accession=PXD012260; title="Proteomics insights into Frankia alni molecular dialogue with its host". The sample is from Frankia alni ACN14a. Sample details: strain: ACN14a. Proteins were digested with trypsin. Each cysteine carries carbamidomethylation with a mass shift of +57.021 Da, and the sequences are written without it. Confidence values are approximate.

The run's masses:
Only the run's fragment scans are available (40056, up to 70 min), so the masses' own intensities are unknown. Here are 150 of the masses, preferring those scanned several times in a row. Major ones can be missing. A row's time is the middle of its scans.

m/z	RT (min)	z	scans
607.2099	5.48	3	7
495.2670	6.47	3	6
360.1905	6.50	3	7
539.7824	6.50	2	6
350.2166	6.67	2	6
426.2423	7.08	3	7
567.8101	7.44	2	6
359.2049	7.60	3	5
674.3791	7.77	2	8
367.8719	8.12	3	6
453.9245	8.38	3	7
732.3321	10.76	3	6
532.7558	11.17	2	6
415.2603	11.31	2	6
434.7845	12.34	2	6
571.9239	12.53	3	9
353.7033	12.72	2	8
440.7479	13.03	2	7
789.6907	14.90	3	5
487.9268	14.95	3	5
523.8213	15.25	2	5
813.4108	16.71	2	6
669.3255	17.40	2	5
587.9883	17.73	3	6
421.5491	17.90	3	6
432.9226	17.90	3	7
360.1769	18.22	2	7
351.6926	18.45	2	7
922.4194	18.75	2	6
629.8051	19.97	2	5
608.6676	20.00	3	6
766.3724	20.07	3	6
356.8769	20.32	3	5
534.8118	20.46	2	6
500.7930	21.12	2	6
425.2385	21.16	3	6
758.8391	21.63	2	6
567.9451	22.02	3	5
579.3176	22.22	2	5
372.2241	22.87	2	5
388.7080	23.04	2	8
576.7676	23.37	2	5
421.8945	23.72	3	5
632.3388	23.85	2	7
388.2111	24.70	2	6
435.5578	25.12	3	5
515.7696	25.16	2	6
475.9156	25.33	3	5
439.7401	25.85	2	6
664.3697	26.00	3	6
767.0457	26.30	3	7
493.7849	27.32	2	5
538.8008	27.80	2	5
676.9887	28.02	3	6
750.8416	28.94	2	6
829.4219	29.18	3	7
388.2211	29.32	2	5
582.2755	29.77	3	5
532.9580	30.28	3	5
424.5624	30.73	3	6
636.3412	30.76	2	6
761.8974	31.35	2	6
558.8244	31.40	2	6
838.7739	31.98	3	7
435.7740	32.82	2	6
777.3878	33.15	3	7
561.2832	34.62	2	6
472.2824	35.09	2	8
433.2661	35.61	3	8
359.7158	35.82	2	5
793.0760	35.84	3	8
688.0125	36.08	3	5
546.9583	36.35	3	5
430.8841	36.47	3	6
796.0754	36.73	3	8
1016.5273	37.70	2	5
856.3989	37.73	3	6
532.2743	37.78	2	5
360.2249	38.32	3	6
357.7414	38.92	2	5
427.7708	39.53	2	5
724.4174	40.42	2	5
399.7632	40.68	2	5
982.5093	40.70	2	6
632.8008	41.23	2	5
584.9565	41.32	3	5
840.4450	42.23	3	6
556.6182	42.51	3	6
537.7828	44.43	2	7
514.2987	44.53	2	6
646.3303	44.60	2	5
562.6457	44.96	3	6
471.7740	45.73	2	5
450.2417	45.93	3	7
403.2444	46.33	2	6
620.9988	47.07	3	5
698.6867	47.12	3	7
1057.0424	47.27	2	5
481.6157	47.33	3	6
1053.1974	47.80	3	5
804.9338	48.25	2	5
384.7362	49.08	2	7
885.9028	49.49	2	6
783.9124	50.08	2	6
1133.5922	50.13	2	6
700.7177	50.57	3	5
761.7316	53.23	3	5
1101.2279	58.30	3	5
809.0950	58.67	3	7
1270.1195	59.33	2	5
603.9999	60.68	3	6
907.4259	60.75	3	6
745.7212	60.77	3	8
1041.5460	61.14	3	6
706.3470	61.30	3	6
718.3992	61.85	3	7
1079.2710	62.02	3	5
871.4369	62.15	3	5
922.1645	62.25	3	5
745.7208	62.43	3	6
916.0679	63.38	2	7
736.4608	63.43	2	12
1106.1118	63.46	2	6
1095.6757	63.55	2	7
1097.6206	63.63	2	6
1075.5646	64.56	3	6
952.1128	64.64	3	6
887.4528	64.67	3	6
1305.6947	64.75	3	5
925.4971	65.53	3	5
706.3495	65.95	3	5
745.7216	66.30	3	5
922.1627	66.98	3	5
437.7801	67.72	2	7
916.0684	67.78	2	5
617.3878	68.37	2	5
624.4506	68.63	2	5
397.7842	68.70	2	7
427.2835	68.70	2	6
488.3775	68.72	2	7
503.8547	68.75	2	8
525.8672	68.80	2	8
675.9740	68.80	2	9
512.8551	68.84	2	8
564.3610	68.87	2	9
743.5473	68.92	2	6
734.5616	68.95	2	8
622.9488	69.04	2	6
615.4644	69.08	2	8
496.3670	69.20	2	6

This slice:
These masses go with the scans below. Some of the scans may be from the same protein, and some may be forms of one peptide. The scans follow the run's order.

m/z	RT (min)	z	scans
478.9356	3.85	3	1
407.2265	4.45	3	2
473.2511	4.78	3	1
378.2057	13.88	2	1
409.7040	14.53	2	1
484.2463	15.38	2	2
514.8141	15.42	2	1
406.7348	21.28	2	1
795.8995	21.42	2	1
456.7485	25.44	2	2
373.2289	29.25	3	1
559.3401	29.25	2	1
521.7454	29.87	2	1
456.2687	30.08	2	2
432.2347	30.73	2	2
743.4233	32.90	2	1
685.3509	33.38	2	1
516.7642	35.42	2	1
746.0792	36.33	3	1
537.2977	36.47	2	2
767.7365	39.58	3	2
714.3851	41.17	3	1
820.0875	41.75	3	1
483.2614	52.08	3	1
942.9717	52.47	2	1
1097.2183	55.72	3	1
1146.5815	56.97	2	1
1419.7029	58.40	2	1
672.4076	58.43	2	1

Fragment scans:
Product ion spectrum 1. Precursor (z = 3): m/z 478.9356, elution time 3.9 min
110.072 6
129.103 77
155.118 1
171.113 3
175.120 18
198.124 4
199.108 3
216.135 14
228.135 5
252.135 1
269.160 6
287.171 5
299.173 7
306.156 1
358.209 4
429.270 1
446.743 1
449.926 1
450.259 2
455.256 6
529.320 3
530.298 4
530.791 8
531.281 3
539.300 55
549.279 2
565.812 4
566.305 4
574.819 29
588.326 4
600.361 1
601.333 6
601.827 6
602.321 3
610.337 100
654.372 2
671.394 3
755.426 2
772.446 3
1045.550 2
Best candidate: SKAAPAHTAAPTRR, 99%
Protein: Non-homologous end joining protein Ku (ku, Q0RCZ8)
Fragment assignments:
110.072,H immonium
175.120,y1
198.124,b2-H2O
199.108,b2-NH3
216.135,b2
228.135,b5^2
269.160,b3-H2O
287.171,b3
306.156,internal-PAH
358.209,b4
446.743,y8-NH3^2
449.926,y13^3
455.256,b5
529.320,y4
530.298,y10-H2O^2
530.791,y10-NH3^2
539.300,y10^2
549.279,internal-PAHTAA
565.812,y11-H2O^2
566.305,y11-NH3^2
574.819,y11^2
600.361,y5
601.333,y12-H2O^2
601.827,y12-NH3^2
610.337,y12^2
654.372,y6-NH3
671.394,y6
755.426,y7-NH3
772.446,y7

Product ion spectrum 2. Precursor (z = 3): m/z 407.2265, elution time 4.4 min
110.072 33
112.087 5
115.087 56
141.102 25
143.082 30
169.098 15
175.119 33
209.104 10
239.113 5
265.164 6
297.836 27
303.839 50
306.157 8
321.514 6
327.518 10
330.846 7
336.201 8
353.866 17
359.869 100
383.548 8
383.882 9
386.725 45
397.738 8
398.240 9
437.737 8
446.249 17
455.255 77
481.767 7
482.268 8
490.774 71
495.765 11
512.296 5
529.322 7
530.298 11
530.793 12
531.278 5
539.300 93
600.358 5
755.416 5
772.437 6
Against scan 1, this peptide measures about 215.13 Da lighter. Shared peaks include scan 1's y1, y4, y5, y7 and y10^2. Shifted by that mass: that scan's b4 to 143.082 (b2 here).
Best candidate: AAPAHTAAPTRR, 99%
Protein: Non-homologous end joining protein Ku (ku, Q0RCZ8)
Fragment assignments:
110.072,H immonium
112.087,R-NH3 immonium
115.087,a2
141.102,internal-AP-CO
143.082,b2
169.098,internal-AP
175.119,y1
209.104,internal-AH
239.113,internal-HT
265.164,y4^2
306.157,internal-PAH
327.518,y9^3
336.201,y6^2
359.869,y10^3
383.548,y11^3
383.882,y11^3+i
386.725,y7^2
446.249,y8-H2O^2
455.255,y8^2
481.767,y9-H2O^2
482.268,y9-H2O^2+i
490.774,y9^2
512.296,y4-NH3
529.322,y4
530.298,y10-H2O^2
539.300,y10^2
600.358,y5
755.416,y7-NH3
772.437,y7

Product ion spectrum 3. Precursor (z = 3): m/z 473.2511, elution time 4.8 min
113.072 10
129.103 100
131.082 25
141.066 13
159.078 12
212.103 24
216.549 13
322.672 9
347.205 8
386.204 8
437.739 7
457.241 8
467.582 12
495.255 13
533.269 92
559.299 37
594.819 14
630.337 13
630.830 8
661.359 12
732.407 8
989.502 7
Best candidate: GTAAKDAAAKGETAR, 99%
Protein: Non-homologous end joining protein Ku (ku, Q0RCZ8)
Fragment assignments:
131.082,a2
141.066,b2-H2O
159.078,b2
212.103,b3-H2O
322.672,y6-NH3^2
347.205,y3
386.204,internal-AAKD
437.739,y9^2
467.582,p-NH3^3
495.255,y10^2
533.269,y5
559.299,y11^2
594.819,y12^2
630.337,y13^2
661.359,y6
732.407,y7
989.502,y10

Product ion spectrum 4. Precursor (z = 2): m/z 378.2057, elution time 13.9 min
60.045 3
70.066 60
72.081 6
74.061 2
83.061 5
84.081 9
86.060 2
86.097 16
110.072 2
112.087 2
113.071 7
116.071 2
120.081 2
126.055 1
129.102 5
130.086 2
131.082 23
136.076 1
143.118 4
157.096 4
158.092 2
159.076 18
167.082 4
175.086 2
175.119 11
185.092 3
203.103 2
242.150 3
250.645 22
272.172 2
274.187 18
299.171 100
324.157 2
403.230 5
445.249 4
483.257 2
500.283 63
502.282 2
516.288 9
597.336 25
Best candidate: ASPPEVR, 99%
Protein: Non-homologous end joining protein Ku (ku, Q0RCZ8)
Fragment assignments:
60.045,S immonium
70.066,P immonium
72.081,V immonium
112.087,R-NH3 immonium
131.082,a2
157.096,internal-SP-CO
158.092,y1-NH3
159.076,b2
167.082,internal-SP-H2O
175.119,y1
185.092,internal-SP
250.645,y4^2
274.187,y2
299.171,y5^2
324.157,internal-PPE
403.230,y3
483.257,y4-NH3
500.283,y4
597.336,y5

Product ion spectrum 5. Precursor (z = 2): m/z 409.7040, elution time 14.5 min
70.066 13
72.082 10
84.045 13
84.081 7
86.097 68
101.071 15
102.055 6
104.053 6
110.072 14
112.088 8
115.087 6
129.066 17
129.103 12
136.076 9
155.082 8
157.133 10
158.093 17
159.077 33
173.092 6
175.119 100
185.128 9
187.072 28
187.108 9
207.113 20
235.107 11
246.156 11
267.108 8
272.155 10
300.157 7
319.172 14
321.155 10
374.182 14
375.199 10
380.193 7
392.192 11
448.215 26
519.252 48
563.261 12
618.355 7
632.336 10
Best candidate: DALAESGR, 99%
Protein: Non-homologous end joining protein Ku (ku, Q0RCZ8)
Fragment assignments:
84.045,E-H2O immonium
86.097,L/I immonium
102.055,E immonium
112.088,R-NH3 immonium
157.133,internal-AL-CO
158.093,y1-NH3
159.077,a2
175.119,y1
185.128,internal-AL
187.072,b2
300.157,b3
319.172,y3
448.215,y4
519.252,y5
632.336,y6

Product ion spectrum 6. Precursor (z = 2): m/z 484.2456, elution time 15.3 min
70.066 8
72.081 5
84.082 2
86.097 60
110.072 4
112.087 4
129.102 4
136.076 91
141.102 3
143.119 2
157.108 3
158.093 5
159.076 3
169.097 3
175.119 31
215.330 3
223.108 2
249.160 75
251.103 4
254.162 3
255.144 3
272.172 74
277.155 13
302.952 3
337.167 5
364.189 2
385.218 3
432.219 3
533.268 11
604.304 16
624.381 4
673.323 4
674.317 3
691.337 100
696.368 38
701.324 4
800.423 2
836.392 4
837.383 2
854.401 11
Best candidate: LYSATQER, 99%
Protein: Non-homologous end joining protein Ku (ku, Q0RCZ8)
Fragment assignments:
86.097,L/I immonium
112.087,R-NH3 immonium
136.076,Y immonium
157.108,y1-H2O
158.093,y1-NH3
159.076,internal-SA
175.119,y1
223.108,internal-YS-CO
249.160,a2
251.103,internal-YS
277.155,b2
337.167,y6-H2O^2
364.189,b3
432.219,y3
533.268,y4
604.304,y5
673.323,y6-H2O
674.317,y6-NH3
691.337,y6
836.392,y7-H2O
854.401,y7

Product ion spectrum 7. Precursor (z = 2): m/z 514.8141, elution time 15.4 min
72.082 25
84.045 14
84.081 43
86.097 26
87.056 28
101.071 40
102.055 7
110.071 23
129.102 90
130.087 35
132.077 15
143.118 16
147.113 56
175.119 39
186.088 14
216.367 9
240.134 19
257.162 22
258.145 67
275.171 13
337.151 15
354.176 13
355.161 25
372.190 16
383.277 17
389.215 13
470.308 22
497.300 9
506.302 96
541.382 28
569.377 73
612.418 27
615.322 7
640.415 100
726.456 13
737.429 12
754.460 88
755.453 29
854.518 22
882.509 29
Best candidate: KQLLRDAGK, 85%
Protein: TIR domain-containing protein (FRAAL5311, Q0RF07)
Fragment assignments:
84.045,Q-NH3 immonium
84.081,K-NH3 immonium
86.097,L/I immonium
101.071,Q immonium
129.102,y1-H2O
130.087,y1-NH3
147.113,y1
240.134,b2-NH3
257.162,b2
258.145,y3-NH3
275.171,y3
372.190,y4-H2O
383.277,internal-LLR
506.302,p-NH3^2
737.429,b6-NH3
754.460,b6
755.453,y7-NH3
854.518,a8
882.509,b8

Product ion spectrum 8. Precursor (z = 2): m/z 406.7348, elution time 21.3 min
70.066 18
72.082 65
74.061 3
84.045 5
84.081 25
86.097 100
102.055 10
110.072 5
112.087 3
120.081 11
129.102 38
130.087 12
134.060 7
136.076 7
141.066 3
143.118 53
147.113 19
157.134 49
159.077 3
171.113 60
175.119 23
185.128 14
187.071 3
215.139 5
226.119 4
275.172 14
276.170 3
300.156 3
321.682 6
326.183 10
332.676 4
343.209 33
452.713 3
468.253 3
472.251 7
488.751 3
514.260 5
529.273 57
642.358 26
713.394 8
Best candidate: VALGEPAR, 99%
Protein: Sugar ABC transporter (Sugar-binding lipoprotein) (Maltodextrin-binding protein) (FRAAL3765, Q0RJA4)
Fragment assignments:
70.066,P immonium
72.082,V immonium
84.045,E-H2O immonium
86.097,L/I immonium
102.055,E immonium
112.087,R-NH3 immonium
143.118,a2
157.134,internal-AL-CO
159.077,internal-GE-CO
171.113,b2
175.119,y1
185.128,internal-AL
187.071,internal-GE
300.156,internal-LGE
321.682,y6^2
326.183,y3-NH3
343.209,y3
472.251,y4
529.273,y5
642.358,y6
713.394,y7

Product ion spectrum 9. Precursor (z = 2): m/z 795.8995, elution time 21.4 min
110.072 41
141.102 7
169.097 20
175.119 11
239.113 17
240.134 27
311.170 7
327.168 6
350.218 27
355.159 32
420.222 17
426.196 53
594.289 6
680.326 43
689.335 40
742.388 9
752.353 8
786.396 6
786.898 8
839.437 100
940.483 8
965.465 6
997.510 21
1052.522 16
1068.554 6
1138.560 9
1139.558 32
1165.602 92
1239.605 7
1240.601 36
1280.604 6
Best candidate: APAADPAGTPPPGASTGR, 99%
Protein: Glycosyltransferase RgtA/B/C/D-like domain-containing protein (FRAAL1246, Q0RRB3)
Fragment assignments:
141.102,a2
169.097,b2
175.119,y1
240.134,b3
311.170,b4
327.168,internal-PAGT
355.159,internal-PAAD
420.222,y4
426.196,b5
594.289,b7
742.388,y8
752.353,b9
786.898,p-H2O^2
839.437,y9
940.483,y10
997.510,y11
1068.554,y12
1165.602,y13
1240.601,b15-H2O
1280.604,y14

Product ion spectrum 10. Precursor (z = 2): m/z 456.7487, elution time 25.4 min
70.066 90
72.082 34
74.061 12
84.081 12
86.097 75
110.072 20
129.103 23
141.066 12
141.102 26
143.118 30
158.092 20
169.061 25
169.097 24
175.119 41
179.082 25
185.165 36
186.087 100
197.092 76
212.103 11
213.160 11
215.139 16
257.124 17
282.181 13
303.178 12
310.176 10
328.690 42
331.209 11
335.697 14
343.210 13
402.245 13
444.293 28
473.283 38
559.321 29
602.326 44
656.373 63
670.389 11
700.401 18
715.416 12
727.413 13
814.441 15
Best candidate: ANAPDLVGR, 99%
Protein: Sugar ABC transporter (Sugar-binding lipoprotein) (Maltodextrin-binding protein) (FRAAL3765, Q0RJA4)
Fragment assignments:
70.066,P immonium
72.082,V immonium
86.097,L/I immonium
141.102,internal-AP-CO
158.092,a2
169.061,b2-NH3
169.097,internal-AP
175.119,y1
185.165,internal-LV-CO
186.087,b2
213.160,internal-LV
257.124,b3
328.690,y6^2
331.209,y3
444.293,y4
559.321,y5
656.373,y6
727.413,y7

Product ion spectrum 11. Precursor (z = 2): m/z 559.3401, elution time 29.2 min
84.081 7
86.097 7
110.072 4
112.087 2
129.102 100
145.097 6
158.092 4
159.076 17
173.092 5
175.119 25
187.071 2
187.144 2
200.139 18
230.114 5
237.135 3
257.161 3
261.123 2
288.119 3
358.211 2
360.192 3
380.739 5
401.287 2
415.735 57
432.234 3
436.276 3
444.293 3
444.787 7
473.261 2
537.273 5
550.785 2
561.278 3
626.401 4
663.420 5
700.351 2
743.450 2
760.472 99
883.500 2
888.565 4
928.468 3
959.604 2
Best candidate: TGAKPYVLLR, 99%
Protein: Non-homologous end joining protein Ku (ku, Q0RCZ8)
Fragment assignments:
84.081,K-NH3 immonium
86.097,L/I immonium
112.087,R-NH3 immonium
158.092,y1-NH3
159.076,b2
175.119,y1
200.139,internal-AK
230.114,b3
257.161,internal-GAK
261.123,internal-PY
358.211,b4
360.192,internal-PYV
380.739,y6^2
401.287,y3
436.276,y7-NH3^2
444.787,y7^2
663.420,y5
743.450,y6-NH3
760.472,y6
888.565,y7
959.604,y8

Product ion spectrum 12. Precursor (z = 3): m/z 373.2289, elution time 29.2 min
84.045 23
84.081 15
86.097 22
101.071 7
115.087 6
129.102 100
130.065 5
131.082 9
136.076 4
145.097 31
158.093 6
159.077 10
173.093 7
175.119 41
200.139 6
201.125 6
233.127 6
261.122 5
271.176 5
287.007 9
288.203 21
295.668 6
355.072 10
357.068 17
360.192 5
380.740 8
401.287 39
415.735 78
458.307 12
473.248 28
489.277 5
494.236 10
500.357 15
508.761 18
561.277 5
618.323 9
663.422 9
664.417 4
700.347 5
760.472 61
The same neutral mass as scan 11, at another charge and at about the same time. Shared peaks include scan 11's b2, y1, y3, y5, y6 and y6^2.
Best candidate: TGAKPYVLLR, 99%
Protein: Non-homologous end joining protein Ku (ku, Q0RCZ8)
Fragment assignments:
84.081,K-NH3 immonium
86.097,L/I immonium
131.082,a2
136.076,Y immonium
158.093,y1-NH3
159.077,b2
175.119,y1
200.139,internal-AK
233.127,internal-PY-CO
261.122,internal-PY
271.176,y2-NH3
288.203,y2
360.192,internal-PYV
380.740,y6^2
401.287,y3
500.357,y4
618.323,b6
663.422,y5
760.472,y6

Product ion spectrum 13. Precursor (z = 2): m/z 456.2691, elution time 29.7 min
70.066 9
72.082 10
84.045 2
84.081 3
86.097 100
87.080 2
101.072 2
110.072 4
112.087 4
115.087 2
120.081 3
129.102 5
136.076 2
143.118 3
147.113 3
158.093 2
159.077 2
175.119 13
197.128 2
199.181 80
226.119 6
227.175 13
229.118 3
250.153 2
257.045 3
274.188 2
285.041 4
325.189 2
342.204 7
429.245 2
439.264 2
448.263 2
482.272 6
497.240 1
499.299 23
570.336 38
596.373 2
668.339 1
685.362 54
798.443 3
Best candidate: LIDAPQVR, 99%
Protein: Effector-associated domain-containing protein (FRAAL5611, Q0RE67)
Fragment assignments:
70.066,P immonium
72.082,V immonium
84.045,Q-NH3 immonium
86.097,L/I immonium
101.072,Q immonium
112.087,R-NH3 immonium
158.093,y1-NH3
175.119,y1
199.181,a2
226.119,internal-PQ
227.175,b2
229.118,internal-ID
250.153,y4^2
274.188,y2
325.189,internal-PQV
342.204,b3
482.272,y4-NH3
499.299,y4
570.336,y5
668.339,y6-NH3
685.362,y6
798.443,y7

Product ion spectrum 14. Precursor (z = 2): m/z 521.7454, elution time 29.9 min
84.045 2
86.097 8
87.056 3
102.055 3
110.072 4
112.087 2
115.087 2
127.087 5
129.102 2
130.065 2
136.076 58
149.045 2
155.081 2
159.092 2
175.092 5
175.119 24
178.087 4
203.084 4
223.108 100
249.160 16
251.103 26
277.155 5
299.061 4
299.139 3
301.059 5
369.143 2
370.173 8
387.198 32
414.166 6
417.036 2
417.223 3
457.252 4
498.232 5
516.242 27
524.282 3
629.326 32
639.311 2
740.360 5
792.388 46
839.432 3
Best candidate: SYYIEPDR, 99%
Protein: Non-homologous end joining protein Ku (ku, Q0RCZ8)
Fragment assignments:
84.045,E-H2O immonium
86.097,L/I immonium
102.055,E immonium
112.087,R-NH3 immonium
136.076,Y immonium
175.119,y1
223.108,a2
249.160,internal-YI-CO
251.103,b2
277.155,internal-YI
370.173,y3-NH3
387.198,y3
414.166,b3
498.232,y4-H2O
516.242,y4
629.326,y5
792.388,y6

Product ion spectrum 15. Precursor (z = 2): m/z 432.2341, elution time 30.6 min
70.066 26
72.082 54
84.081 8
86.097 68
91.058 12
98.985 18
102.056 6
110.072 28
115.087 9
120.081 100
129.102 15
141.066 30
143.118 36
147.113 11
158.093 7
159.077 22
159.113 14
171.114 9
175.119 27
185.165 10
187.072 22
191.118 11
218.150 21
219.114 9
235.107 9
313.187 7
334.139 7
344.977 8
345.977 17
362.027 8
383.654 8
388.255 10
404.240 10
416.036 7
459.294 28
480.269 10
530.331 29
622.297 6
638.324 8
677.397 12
Best candidate: ADFAAGIAK, 99%
Protein: Oxidoreductase (FRAAL6795, Q0RAX2)
Fragment assignments:
84.081,K-NH3 immonium
86.097,L/I immonium
120.081,F immonium
129.102,y1-H2O
143.118,internal-GI-CO
147.113,y1
159.077,a2
171.114,internal-GI
187.072,b2
191.118,internal-FA-CO
218.150,y2
219.114,internal-FA
313.187,internal-AAGI
334.139,b3
388.255,y4
459.294,y5
530.331,y6
677.397,y7

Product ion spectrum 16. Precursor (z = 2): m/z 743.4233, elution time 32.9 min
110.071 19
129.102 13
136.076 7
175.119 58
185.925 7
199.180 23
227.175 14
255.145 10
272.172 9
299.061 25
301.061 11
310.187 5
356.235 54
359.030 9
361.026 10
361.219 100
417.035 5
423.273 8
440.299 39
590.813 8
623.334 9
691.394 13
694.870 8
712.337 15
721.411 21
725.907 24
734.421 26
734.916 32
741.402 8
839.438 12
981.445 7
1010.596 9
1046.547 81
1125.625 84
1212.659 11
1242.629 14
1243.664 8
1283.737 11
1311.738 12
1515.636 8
Best candidate: LLGRPTTSLADSVR, 90%
Protein: Oxidoreductase (FRAAL6795, Q0RAX2)
Fragment assignments:
175.119,y1
199.180,a2
227.175,b2
361.219,y3
423.273,b4-NH3
440.299,b4
734.421,p-H2O^2
734.916,p-NH3^2
1010.596,b10
1046.547,y10
1125.625,b11
1212.659,b12
1283.737,a13
1311.738,b13

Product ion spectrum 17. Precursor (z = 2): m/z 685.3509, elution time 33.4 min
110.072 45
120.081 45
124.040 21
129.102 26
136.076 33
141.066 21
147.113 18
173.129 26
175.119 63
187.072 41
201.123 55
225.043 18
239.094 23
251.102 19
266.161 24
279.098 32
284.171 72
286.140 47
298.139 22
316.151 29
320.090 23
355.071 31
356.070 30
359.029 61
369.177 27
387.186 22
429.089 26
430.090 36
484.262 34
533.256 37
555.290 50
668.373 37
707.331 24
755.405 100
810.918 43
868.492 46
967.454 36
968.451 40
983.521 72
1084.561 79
Best candidate: ADVTDLSLAAEHK, 99%
Protein: Oxidoreductase (FRAAL6795, Q0RAX2)
Fragment assignments:
110.072,H immonium
129.102,y1-H2O
147.113,y1
173.129,internal-VT-CO
187.072,b2
201.123,internal-VT
266.161,y2-H2O
284.171,y2
286.140,b3
298.139,internal-DVT-H2O
316.151,internal-DVT
369.177,b4-H2O
387.186,b4
555.290,y5
668.373,y6
755.405,y7
868.492,y8
983.521,y9
1084.561,y10

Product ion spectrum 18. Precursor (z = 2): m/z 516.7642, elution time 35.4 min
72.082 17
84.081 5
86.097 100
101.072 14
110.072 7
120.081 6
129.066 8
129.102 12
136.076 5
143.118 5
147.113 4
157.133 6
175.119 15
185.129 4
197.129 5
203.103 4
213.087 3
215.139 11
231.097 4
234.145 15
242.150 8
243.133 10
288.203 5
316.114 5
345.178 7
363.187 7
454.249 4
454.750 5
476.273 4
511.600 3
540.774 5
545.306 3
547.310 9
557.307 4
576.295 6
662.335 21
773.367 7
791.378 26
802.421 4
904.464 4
Best candidate: GAIEDALESK, 99%
Protein: Sugar ABC transporter (Sugar-binding lipoprotein) (Maltodextrin-binding protein) (FRAAL3765, Q0RJA4)
Fragment assignments:
84.081,K-NH3 immonium
86.097,L/I immonium
101.072,a2
129.066,b2
129.102,y1-H2O
147.113,y1
157.133,internal-AI-CO
185.129,internal-AI
215.139,internal-IE-CO
234.145,y2
242.150,b3
243.133,internal-IE
316.114,internal-EDA
345.178,y3-H2O
363.187,y3
476.273,y4
547.310,y5
662.335,y6
773.367,y7-H2O
791.378,y7
904.464,y8

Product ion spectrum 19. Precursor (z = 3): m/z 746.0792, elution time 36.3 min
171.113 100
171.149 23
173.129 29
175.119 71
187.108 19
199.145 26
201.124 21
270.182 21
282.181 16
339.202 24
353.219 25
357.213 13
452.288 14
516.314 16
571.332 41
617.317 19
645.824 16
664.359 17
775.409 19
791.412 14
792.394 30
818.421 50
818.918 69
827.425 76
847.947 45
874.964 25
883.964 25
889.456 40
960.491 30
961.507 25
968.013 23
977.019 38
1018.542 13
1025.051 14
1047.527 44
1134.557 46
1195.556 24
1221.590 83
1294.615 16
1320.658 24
Best candidate: VAISVLPNDADGQREQLVRR, 90%
Protein: Sugar ABC transporter (Sugar-binding lipoprotein) (Maltodextrin-binding protein) (FRAAL3765, Q0RJA4)
Fragment assignments:
171.113,b2
173.129,internal-IS-CO
175.119,y1
187.108,internal-SV
201.124,internal-IS
353.219,b4-H2O
452.288,b5-H2O
571.332,y9^2
664.359,y11^2
818.421,y14-H2O^2
818.918,y14-NH3^2
827.425,y14^2
874.964,y15-H2O^2
883.964,y15^2
968.013,y17-H2O^2
977.019,y17^2
1025.051,y18-NH3^2
Another precursor seems to contribute: AVVSSSANCVEVLR (2+, m/z 745.89): b3 270.182, b4 357.213, y4 516.314, y6 775.409, y7 889.456, y8 960.491, y9 1047.527, y10 1134.557, y11 1221.590, y12 1320.658

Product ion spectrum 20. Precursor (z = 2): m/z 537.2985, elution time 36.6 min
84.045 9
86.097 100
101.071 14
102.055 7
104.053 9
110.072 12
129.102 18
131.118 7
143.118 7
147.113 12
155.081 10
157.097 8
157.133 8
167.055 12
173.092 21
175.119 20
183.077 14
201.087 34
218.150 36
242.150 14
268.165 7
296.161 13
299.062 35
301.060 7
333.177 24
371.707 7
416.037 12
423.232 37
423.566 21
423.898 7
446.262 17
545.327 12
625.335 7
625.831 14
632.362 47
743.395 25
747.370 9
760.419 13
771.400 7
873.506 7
Best candidate: EALQSVIDAK, 90%
Protein: Non-homologous end joining protein Ku (ku, Q0RCZ8)
Fragment assignments:
84.045,E-H2O immonium
86.097,L/I immonium
101.071,Q immonium
102.055,a1
129.102,y1-H2O
147.113,y1
173.092,a2
183.077,b2-H2O
201.087,b2
218.150,y2
242.150,internal-LQ
296.161,b3-H2O
333.177,y3
371.707,y7-H2O^2
446.262,y4
545.327,y5
632.362,y6
743.395,y7-NH3
760.419,y7
873.506,y8

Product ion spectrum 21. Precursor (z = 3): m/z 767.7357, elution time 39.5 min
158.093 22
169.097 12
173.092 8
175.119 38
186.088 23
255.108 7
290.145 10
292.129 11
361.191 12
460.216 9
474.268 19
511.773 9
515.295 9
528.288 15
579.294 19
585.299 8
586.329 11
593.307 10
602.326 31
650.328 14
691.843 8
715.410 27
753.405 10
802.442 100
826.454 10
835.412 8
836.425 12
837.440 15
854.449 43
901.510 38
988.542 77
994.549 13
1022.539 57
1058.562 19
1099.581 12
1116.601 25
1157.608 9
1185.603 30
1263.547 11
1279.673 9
Best candidate: NASVRPQTPAYQSVSLQIADR, 99%
Protein: Sugar ABC transporter (Sugar-binding lipoprotein) (Maltodextrin-binding protein) (FRAAL3765, Q0RJA4)
Fragment assignments:
158.093,a2
169.097,internal-PA
175.119,y1
186.088,b2
255.108,b3-H2O
290.145,y2
292.129,internal-YQ
460.216,internal-PAYQ
474.268,y4
511.773,b10^2
528.288,b5
585.299,y5-NH3
593.307,b11^2
602.326,y5
691.843,b13-H2O^2
715.410,y6
753.405,b7
802.442,y7
826.454,a8
854.449,b8
901.510,y8
988.542,y9
994.549,a10
1022.539,b10
1058.562,y19^2
1099.581,y10-NH3
1116.601,y10
1157.608,a11
1185.603,b11
1279.673,y11

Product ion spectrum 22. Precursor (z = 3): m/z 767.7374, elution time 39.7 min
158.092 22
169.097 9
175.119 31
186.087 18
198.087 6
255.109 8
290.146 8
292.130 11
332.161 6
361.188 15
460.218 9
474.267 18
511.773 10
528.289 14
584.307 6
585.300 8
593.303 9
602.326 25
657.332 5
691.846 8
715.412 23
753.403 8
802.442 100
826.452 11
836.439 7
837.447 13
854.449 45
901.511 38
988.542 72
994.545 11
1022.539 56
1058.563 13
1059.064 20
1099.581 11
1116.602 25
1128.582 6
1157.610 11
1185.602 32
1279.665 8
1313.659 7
The same precursor as scan 21 and at about the same time. The peaks in common include that scan's y5, y6, y7, y8, y9, y10, y11 and y19^2.
Best candidate: NASVRPQTPAYQSVSLQIADR, 99%
Protein: Sugar ABC transporter (Sugar-binding lipoprotein) (Maltodextrin-binding protein) (FRAAL3765, Q0RJA4)
Fragment assignments:
158.092,a2
169.097,internal-PA
175.119,y1
186.087,b2
255.109,b3-H2O
290.146,y2
292.130,internal-YQ
332.161,internal-PAY
460.218,internal-PAYQ
474.267,y4
511.773,b10^2
528.289,b5
585.300,y5-NH3
593.303,b11^2
602.326,y5
657.332,b12^2
691.846,b13-H2O^2
715.412,y6
753.403,b7
802.442,y7
826.452,a8
836.439,b8-H2O
854.449,b8
901.511,y8
988.542,y9
994.545,a10
1022.539,b10
1058.563,y19^2
1059.064,y19^2+i
1099.581,y10-NH3
1116.602,y10
1157.610,a11
1185.602,b11
1279.665,y11
1313.659,b12

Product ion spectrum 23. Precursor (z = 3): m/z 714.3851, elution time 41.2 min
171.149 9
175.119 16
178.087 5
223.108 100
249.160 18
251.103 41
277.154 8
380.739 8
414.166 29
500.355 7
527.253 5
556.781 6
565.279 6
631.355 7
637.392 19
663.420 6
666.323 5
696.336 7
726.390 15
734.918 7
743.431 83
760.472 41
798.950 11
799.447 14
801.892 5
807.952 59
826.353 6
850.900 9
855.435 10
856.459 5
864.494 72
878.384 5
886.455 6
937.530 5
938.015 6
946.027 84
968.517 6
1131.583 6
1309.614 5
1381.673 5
Relative to scan 11, the neutral mass is about 1023.47 Da heavier. Shared peaks include that scan's y1, y5, y6 and y6^2. Shifted by that mass: scan 11's b4 to 1381.673 (b12 here).
Best candidate: SYYIEPDRTGAKPYVLLR, 99%
Protein: Non-homologous end joining protein Ku (ku, Q0RCZ8)
Fragment assignments:
175.119,y1
223.108,a2
249.160,internal-YI-CO
251.103,b2
277.154,internal-YI
380.739,y6^2
414.166,b3
500.355,y4
527.253,b4
637.392,y11^2
663.420,y5
734.918,y13-NH3^2
743.431,y13^2
760.472,y6
798.950,y14-H2O^2
799.447,y14-H2O^2+i
807.952,y14^2
864.494,y15^2
946.027,y16^2
1381.673,b12

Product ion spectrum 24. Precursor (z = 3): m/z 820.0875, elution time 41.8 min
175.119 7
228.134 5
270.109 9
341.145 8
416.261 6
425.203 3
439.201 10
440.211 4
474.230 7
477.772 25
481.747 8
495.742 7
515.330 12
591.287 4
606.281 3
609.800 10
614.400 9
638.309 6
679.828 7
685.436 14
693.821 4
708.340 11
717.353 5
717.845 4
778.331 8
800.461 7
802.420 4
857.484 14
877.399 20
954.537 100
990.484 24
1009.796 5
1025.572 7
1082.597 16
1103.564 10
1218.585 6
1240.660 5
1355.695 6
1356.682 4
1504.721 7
Best candidate: MSLHHGDVIIDGTGAPGDAVVVAAR, 99%
Protein: Effector-associated domain-containing protein (FRAAL5611, Q0RE67)
Fragment assignments:
175.119,y1
270.109,internal-PGD
341.145,internal-APGD
416.261,y4
439.201,b8^2
440.211,internal-PGDAV
477.772,y10^2
495.742,b9^2
515.330,y5
606.281,b5
609.800,b11^2
614.400,y6
638.309,b12^2
679.828,b13-H2O^2
685.436,y7
708.340,b14-H2O^2
717.353,b14^2
778.331,b7
800.461,y8
857.484,y9
877.399,b8
954.537,y10
990.484,b9
1025.572,y11
1082.597,y12
1103.564,b10
1218.585,b11
1240.660,y14
1355.695,y15
1504.721,b15

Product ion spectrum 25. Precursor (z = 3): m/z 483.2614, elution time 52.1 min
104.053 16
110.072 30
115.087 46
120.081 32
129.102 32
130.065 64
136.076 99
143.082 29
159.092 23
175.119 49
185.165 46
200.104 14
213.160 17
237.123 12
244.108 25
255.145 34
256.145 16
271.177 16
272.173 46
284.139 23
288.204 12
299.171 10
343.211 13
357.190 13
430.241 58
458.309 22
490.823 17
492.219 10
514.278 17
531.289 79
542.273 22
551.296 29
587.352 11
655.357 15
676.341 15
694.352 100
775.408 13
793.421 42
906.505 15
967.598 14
Best candidate: AAGVGWIVYTSAPR, 99%
Protein: Oxidoreductase (FRAAL6795, Q0RAX2)
Fragment assignments:
115.087,a2
136.076,Y immonium
143.082,b2
159.092,W immonium
175.119,y1
185.165,internal-IV-CO
200.104,b3
213.160,internal-IV
244.108,internal-GW
255.145,y2-NH3
271.177,a4
272.173,y2
299.171,b4
343.211,y3
357.190,internal-GWI
430.241,y4
514.278,a6
531.289,y5
542.273,b6
655.357,b7
676.341,y6-H2O
694.352,y6
775.408,y7-H2O
793.421,y7
906.505,y8

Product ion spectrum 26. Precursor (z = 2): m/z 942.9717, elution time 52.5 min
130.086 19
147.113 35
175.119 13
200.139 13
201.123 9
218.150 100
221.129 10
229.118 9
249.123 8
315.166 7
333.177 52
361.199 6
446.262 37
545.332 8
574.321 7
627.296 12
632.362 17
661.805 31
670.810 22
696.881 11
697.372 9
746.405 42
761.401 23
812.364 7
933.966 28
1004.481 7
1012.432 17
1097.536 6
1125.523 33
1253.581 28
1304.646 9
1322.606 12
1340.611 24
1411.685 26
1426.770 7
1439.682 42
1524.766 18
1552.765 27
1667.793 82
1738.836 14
Compared with scan 20, this peptide measures about 811.35 Da heavier. Shared peaks include that scan's y1, y2, y3, y4, y5 and y6. Moved by the same mass: that scan's b2 to 1012.432 (b8 here).
Best candidate: FTDEYREALQSVIDAK, 99%
Protein: Non-homologous end joining protein Ku (ku, Q0RCZ8)
Fragment assignments:
130.086,y1-NH3
147.113,y1
200.139,y2-H2O
201.123,y2-NH3
218.150,y2
221.129,a2
229.118,internal-ID
249.123,b2
315.166,y3-H2O
333.177,y3
446.262,y4
545.332,y5
627.296,b10^2
632.362,y6
661.805,b11-H2O^2
670.810,b11^2
696.881,y12^2
761.401,y13^2
812.364,b6
933.966,p-H2O^2
1012.432,b8
1125.523,b9
1253.581,b10
1322.606,b11-H2O
1340.611,b11
1411.685,a12
1439.682,b12
1524.766,a13
1552.765,b13
1667.793,b14
1738.836,b15

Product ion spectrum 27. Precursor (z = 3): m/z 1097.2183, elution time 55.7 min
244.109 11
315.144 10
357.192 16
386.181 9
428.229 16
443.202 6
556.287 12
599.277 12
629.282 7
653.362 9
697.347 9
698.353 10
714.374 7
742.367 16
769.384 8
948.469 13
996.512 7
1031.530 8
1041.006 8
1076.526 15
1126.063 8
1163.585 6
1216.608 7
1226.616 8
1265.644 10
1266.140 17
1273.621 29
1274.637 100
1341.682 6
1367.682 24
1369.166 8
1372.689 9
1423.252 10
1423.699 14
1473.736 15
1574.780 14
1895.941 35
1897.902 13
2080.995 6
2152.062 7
Best candidate: IGWAQWPSLVAGQPSHTTVGGYNLAVSSYSR, 99%
Protein: Sugar ABC transporter (Sugar-binding lipoprotein) (Maltodextrin-binding protein) (FRAAL3765, Q0RJA4)
Fragment assignments:
244.109,internal-GW
315.144,internal-QW
357.192,b3
386.181,internal-WAQ
428.229,b4
443.202,internal-GWAQ
556.287,b5
599.277,y5
698.353,y6
714.374,a6
742.367,b6
769.384,y7
948.469,y18^2
996.512,y9
1041.006,y20^2
1076.526,y21^2
1126.063,y22^2
1216.608,y11
1265.644,y25-H2O^2
1266.140,y25-NH3^2
1273.621,y12
1274.637,y25^2
1367.682,y26^2
1372.689,y13
1473.736,y14
1574.780,y15
1895.941,y18
2080.995,y20
2152.062,y21

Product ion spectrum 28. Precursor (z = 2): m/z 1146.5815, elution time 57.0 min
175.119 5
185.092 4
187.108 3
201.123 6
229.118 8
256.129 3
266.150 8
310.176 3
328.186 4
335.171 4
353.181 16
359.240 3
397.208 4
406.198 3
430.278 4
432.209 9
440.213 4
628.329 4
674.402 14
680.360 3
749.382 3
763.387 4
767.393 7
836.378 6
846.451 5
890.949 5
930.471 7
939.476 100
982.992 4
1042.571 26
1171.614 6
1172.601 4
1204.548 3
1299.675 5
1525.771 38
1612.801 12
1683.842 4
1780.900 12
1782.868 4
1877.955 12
Best candidate: EVVSPPASPEQEPVGDLMAALR, 99%
Protein: Non-homologous end joining protein Ku (ku, Q0RCZ8)
Fragment assignments:
175.119,y1
185.092,internal-SP
187.108,internal-VS
201.123,a2
229.118,b2
256.129,internal-PAS
266.150,internal-PPA
310.176,b3-H2O
328.186,b3
353.181,internal-SPPA
359.240,y3
397.208,b4-H2O
430.278,y4
674.402,y6
680.360,b7
749.382,b8-H2O
763.387,y14^2
767.393,b8
846.451,y8
890.949,y17^2
930.471,y18-H2O^2
939.476,y18^2
982.992,y19^2
1042.571,y10
1171.614,y11
1299.675,y12
1525.771,y14
1612.801,y15
1683.842,y16
1780.900,y17
1877.955,y18

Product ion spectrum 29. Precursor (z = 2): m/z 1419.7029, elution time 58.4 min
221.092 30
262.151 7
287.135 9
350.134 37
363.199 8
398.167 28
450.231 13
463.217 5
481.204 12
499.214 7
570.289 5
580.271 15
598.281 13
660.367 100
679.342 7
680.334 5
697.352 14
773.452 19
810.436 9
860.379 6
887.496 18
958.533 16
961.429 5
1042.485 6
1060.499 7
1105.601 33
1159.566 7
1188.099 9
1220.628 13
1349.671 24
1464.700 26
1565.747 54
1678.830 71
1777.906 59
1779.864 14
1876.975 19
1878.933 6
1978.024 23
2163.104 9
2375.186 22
Best candidate: GYELPDGQTVVLTDEDFANLPLSTSR with an M+1 precursor, 99%
Protein: Non-homologous end joining protein Ku (ku, Q0RCZ8)
Fragment assignments:
221.092,b2
262.151,y2
287.135,internal-GQT
350.134,b3
363.199,y3
398.167,internal-PDGQ
450.231,y4
463.217,b4
499.214,internal-PDGQT
598.281,internal-PDGQTV
660.367,y6
773.452,y7
860.379,b8
887.496,y8
958.533,y9
961.429,b9
1042.485,b10-H2O
1060.499,b10
1105.601,y10
1159.566,b11
1188.099,y22^2
1220.628,y11
1349.671,y12
1464.700,y13
1565.747,y14
1678.830,y15
1777.906,y16
1876.975,y17
1978.024,y18
2163.104,y20
2375.186,y22

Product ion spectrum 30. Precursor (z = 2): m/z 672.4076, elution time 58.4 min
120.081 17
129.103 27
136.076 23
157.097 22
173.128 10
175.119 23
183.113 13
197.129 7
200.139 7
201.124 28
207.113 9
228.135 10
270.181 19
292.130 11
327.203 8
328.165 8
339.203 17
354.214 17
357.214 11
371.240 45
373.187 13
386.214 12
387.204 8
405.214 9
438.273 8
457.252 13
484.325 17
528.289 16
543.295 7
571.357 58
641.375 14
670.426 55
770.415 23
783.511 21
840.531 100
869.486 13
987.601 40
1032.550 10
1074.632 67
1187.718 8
Best candidate: GVISFGLVSIPVR, 99%
Protein: Non-homologous end joining protein Ku (ku, Q0RCZ8)
Fragment assignments:
120.081,F immonium
129.103,a2
157.097,b2
173.128,internal-IS-CO
175.119,y1
183.113,internal-IS-H2O
197.129,internal-PV
201.124,internal-IS
270.181,b3
292.130,internal-SFG
327.203,y6-NH3^2
339.203,b4-H2O
354.214,y3-NH3
357.214,b4
371.240,y3
405.214,internal-ISFG
484.325,y4
543.295,b6-H2O
571.357,y5
670.426,y6
783.511,y7
840.531,y8
987.601,y9
1074.632,y10
1187.718,y11

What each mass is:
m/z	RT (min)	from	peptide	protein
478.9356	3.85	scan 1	SKAAPAHTAAPTRR	Non-homologous end joining protein Ku (Q0RCZ8)
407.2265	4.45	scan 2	AAPAHTAAPTRR	Non-homologous end joining protein Ku (Q0RCZ8)
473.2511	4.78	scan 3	GTAAKDAAAKGETAR	Non-homologous end joining protein Ku (Q0RCZ8)
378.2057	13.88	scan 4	ASPPEVR	Non-homologous end joining protein Ku (Q0RCZ8)
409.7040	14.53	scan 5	DALAESGR	Non-homologous end joining protein Ku (Q0RCZ8)
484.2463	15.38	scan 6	LYSATQER	Non-homologous end joining protein Ku (Q0RCZ8)
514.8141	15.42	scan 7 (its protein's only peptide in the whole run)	KQLLRDAGK	TIR domain-containing protein (Q0RF07) (rests on one peptide)
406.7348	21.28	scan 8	VALGEPAR	Sugar ABC transporter (Sugar-binding lipoprotein) (Maltodextrin-binding protein) (Q0RJA4)
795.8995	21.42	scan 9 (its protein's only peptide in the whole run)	APAADPAGTPPPGASTGR	Glycosyltransferase RgtA/B/C/D-like domain-containing protein (Q0RRB3) (rests on one peptide)
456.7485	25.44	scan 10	ANAPDLVGR	Sugar ABC transporter (Sugar-binding lipoprotein) (Maltodextrin-binding protein) (Q0RJA4)
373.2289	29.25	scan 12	TGAKPYVLLR	Non-homologous end joining protein Ku (Q0RCZ8)
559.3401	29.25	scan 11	TGAKPYVLLR	Non-homologous end joining protein Ku (Q0RCZ8)
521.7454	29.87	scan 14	SYYIEPDR	Non-homologous end joining protein Ku (Q0RCZ8)
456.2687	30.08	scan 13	LIDAPQVR	Effector-associated domain-containing protein (Q0RE67)
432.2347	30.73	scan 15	ADFAAGIAK	Oxidoreductase (Q0RAX2)
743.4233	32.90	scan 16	LLGRPTTSLADSVR	Oxidoreductase (Q0RAX2)
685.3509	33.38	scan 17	ADVTDLSLAAEHK	Oxidoreductase (Q0RAX2)
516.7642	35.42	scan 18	GAIEDALESK	Sugar ABC transporter (Sugar-binding lipoprotein) (Maltodextrin-binding protein) (Q0RJA4)
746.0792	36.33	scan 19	VAISVLPNDADGQREQLVRR	Sugar ABC transporter (Sugar-binding lipoprotein) (Maltodextrin-binding protein) (Q0RJA4)
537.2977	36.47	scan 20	EALQSVIDAK	Non-homologous end joining protein Ku (Q0RCZ8)
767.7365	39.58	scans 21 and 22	NASVRPQTPAYQSVSLQIADR	Sugar ABC transporter (Sugar-binding lipoprotein) (Maltodextrin-binding protein) (Q0RJA4)
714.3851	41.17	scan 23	SYYIEPDRTGAKPYVLLR	Non-homologous end joining protein Ku (Q0RCZ8)
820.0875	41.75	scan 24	MSLHHGDVIIDGTGAPGDAVVVAAR	Effector-associated domain-containing protein (Q0RE67)
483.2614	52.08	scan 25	AAGVGWIVYTSAPR	Oxidoreductase (Q0RAX2)
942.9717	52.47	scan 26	FTDEYREALQSVIDAK	Non-homologous end joining protein Ku (Q0RCZ8)
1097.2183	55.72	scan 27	IGWAQWPSLVAGQPSHTTVGGYNLAVSSYSR	Sugar ABC transporter (Sugar-binding lipoprotein) (Maltodextrin-binding protein) (Q0RJA4)
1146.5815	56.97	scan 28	EVVSPPASPEQEPVGDLMAALR	Non-homologous end joining protein Ku (Q0RCZ8)
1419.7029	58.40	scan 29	GYELPDGQTVVLTDEDFANLPLSTSR with an M+1 precursor	Non-homologous end joining protein Ku (Q0RCZ8)
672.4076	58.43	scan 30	GVISFGLVSIPVR	Non-homologous end joining protein Ku (Q0RCZ8)

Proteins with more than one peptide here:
- Scans 1, 2, 3, 4, 5, 6, 11, 12, 14, 20, 23, 26, 28, 29 and 30: 14 peptides of Non-homologous end joining protein Ku (ku, Q0RCZ8). These scans cover residues 7-27, 63-88, 109-134, 207-222, 227-248, 281-287, 336-350 and 355-368 of its 370 residues.
- Scans 8, 10, 18, 19, 21, 22 and 27: 6 peptides of Sugar ABC transporter (Sugar-binding lipoprotein) (Maltodextrin-binding protein) (FRAAL3765, Q0RJA4). These scans cover residues 26-45, 179-186, 237-276, 333-353 and 370-379 of its 383 residues.
- Scans 13 and 24: 2 peptides of Effector-associated domain-containing protein (FRAAL5611, Q0RE67). These scans cover residues 238-270 of its 448 residues.
- Scans 15, 16, 17 and 25: 4 peptides of Oxidoreductase (FRAAL6795, Q0RAX2). These scans cover residues 96-122, 175-183 and 268-281 of its 285 residues.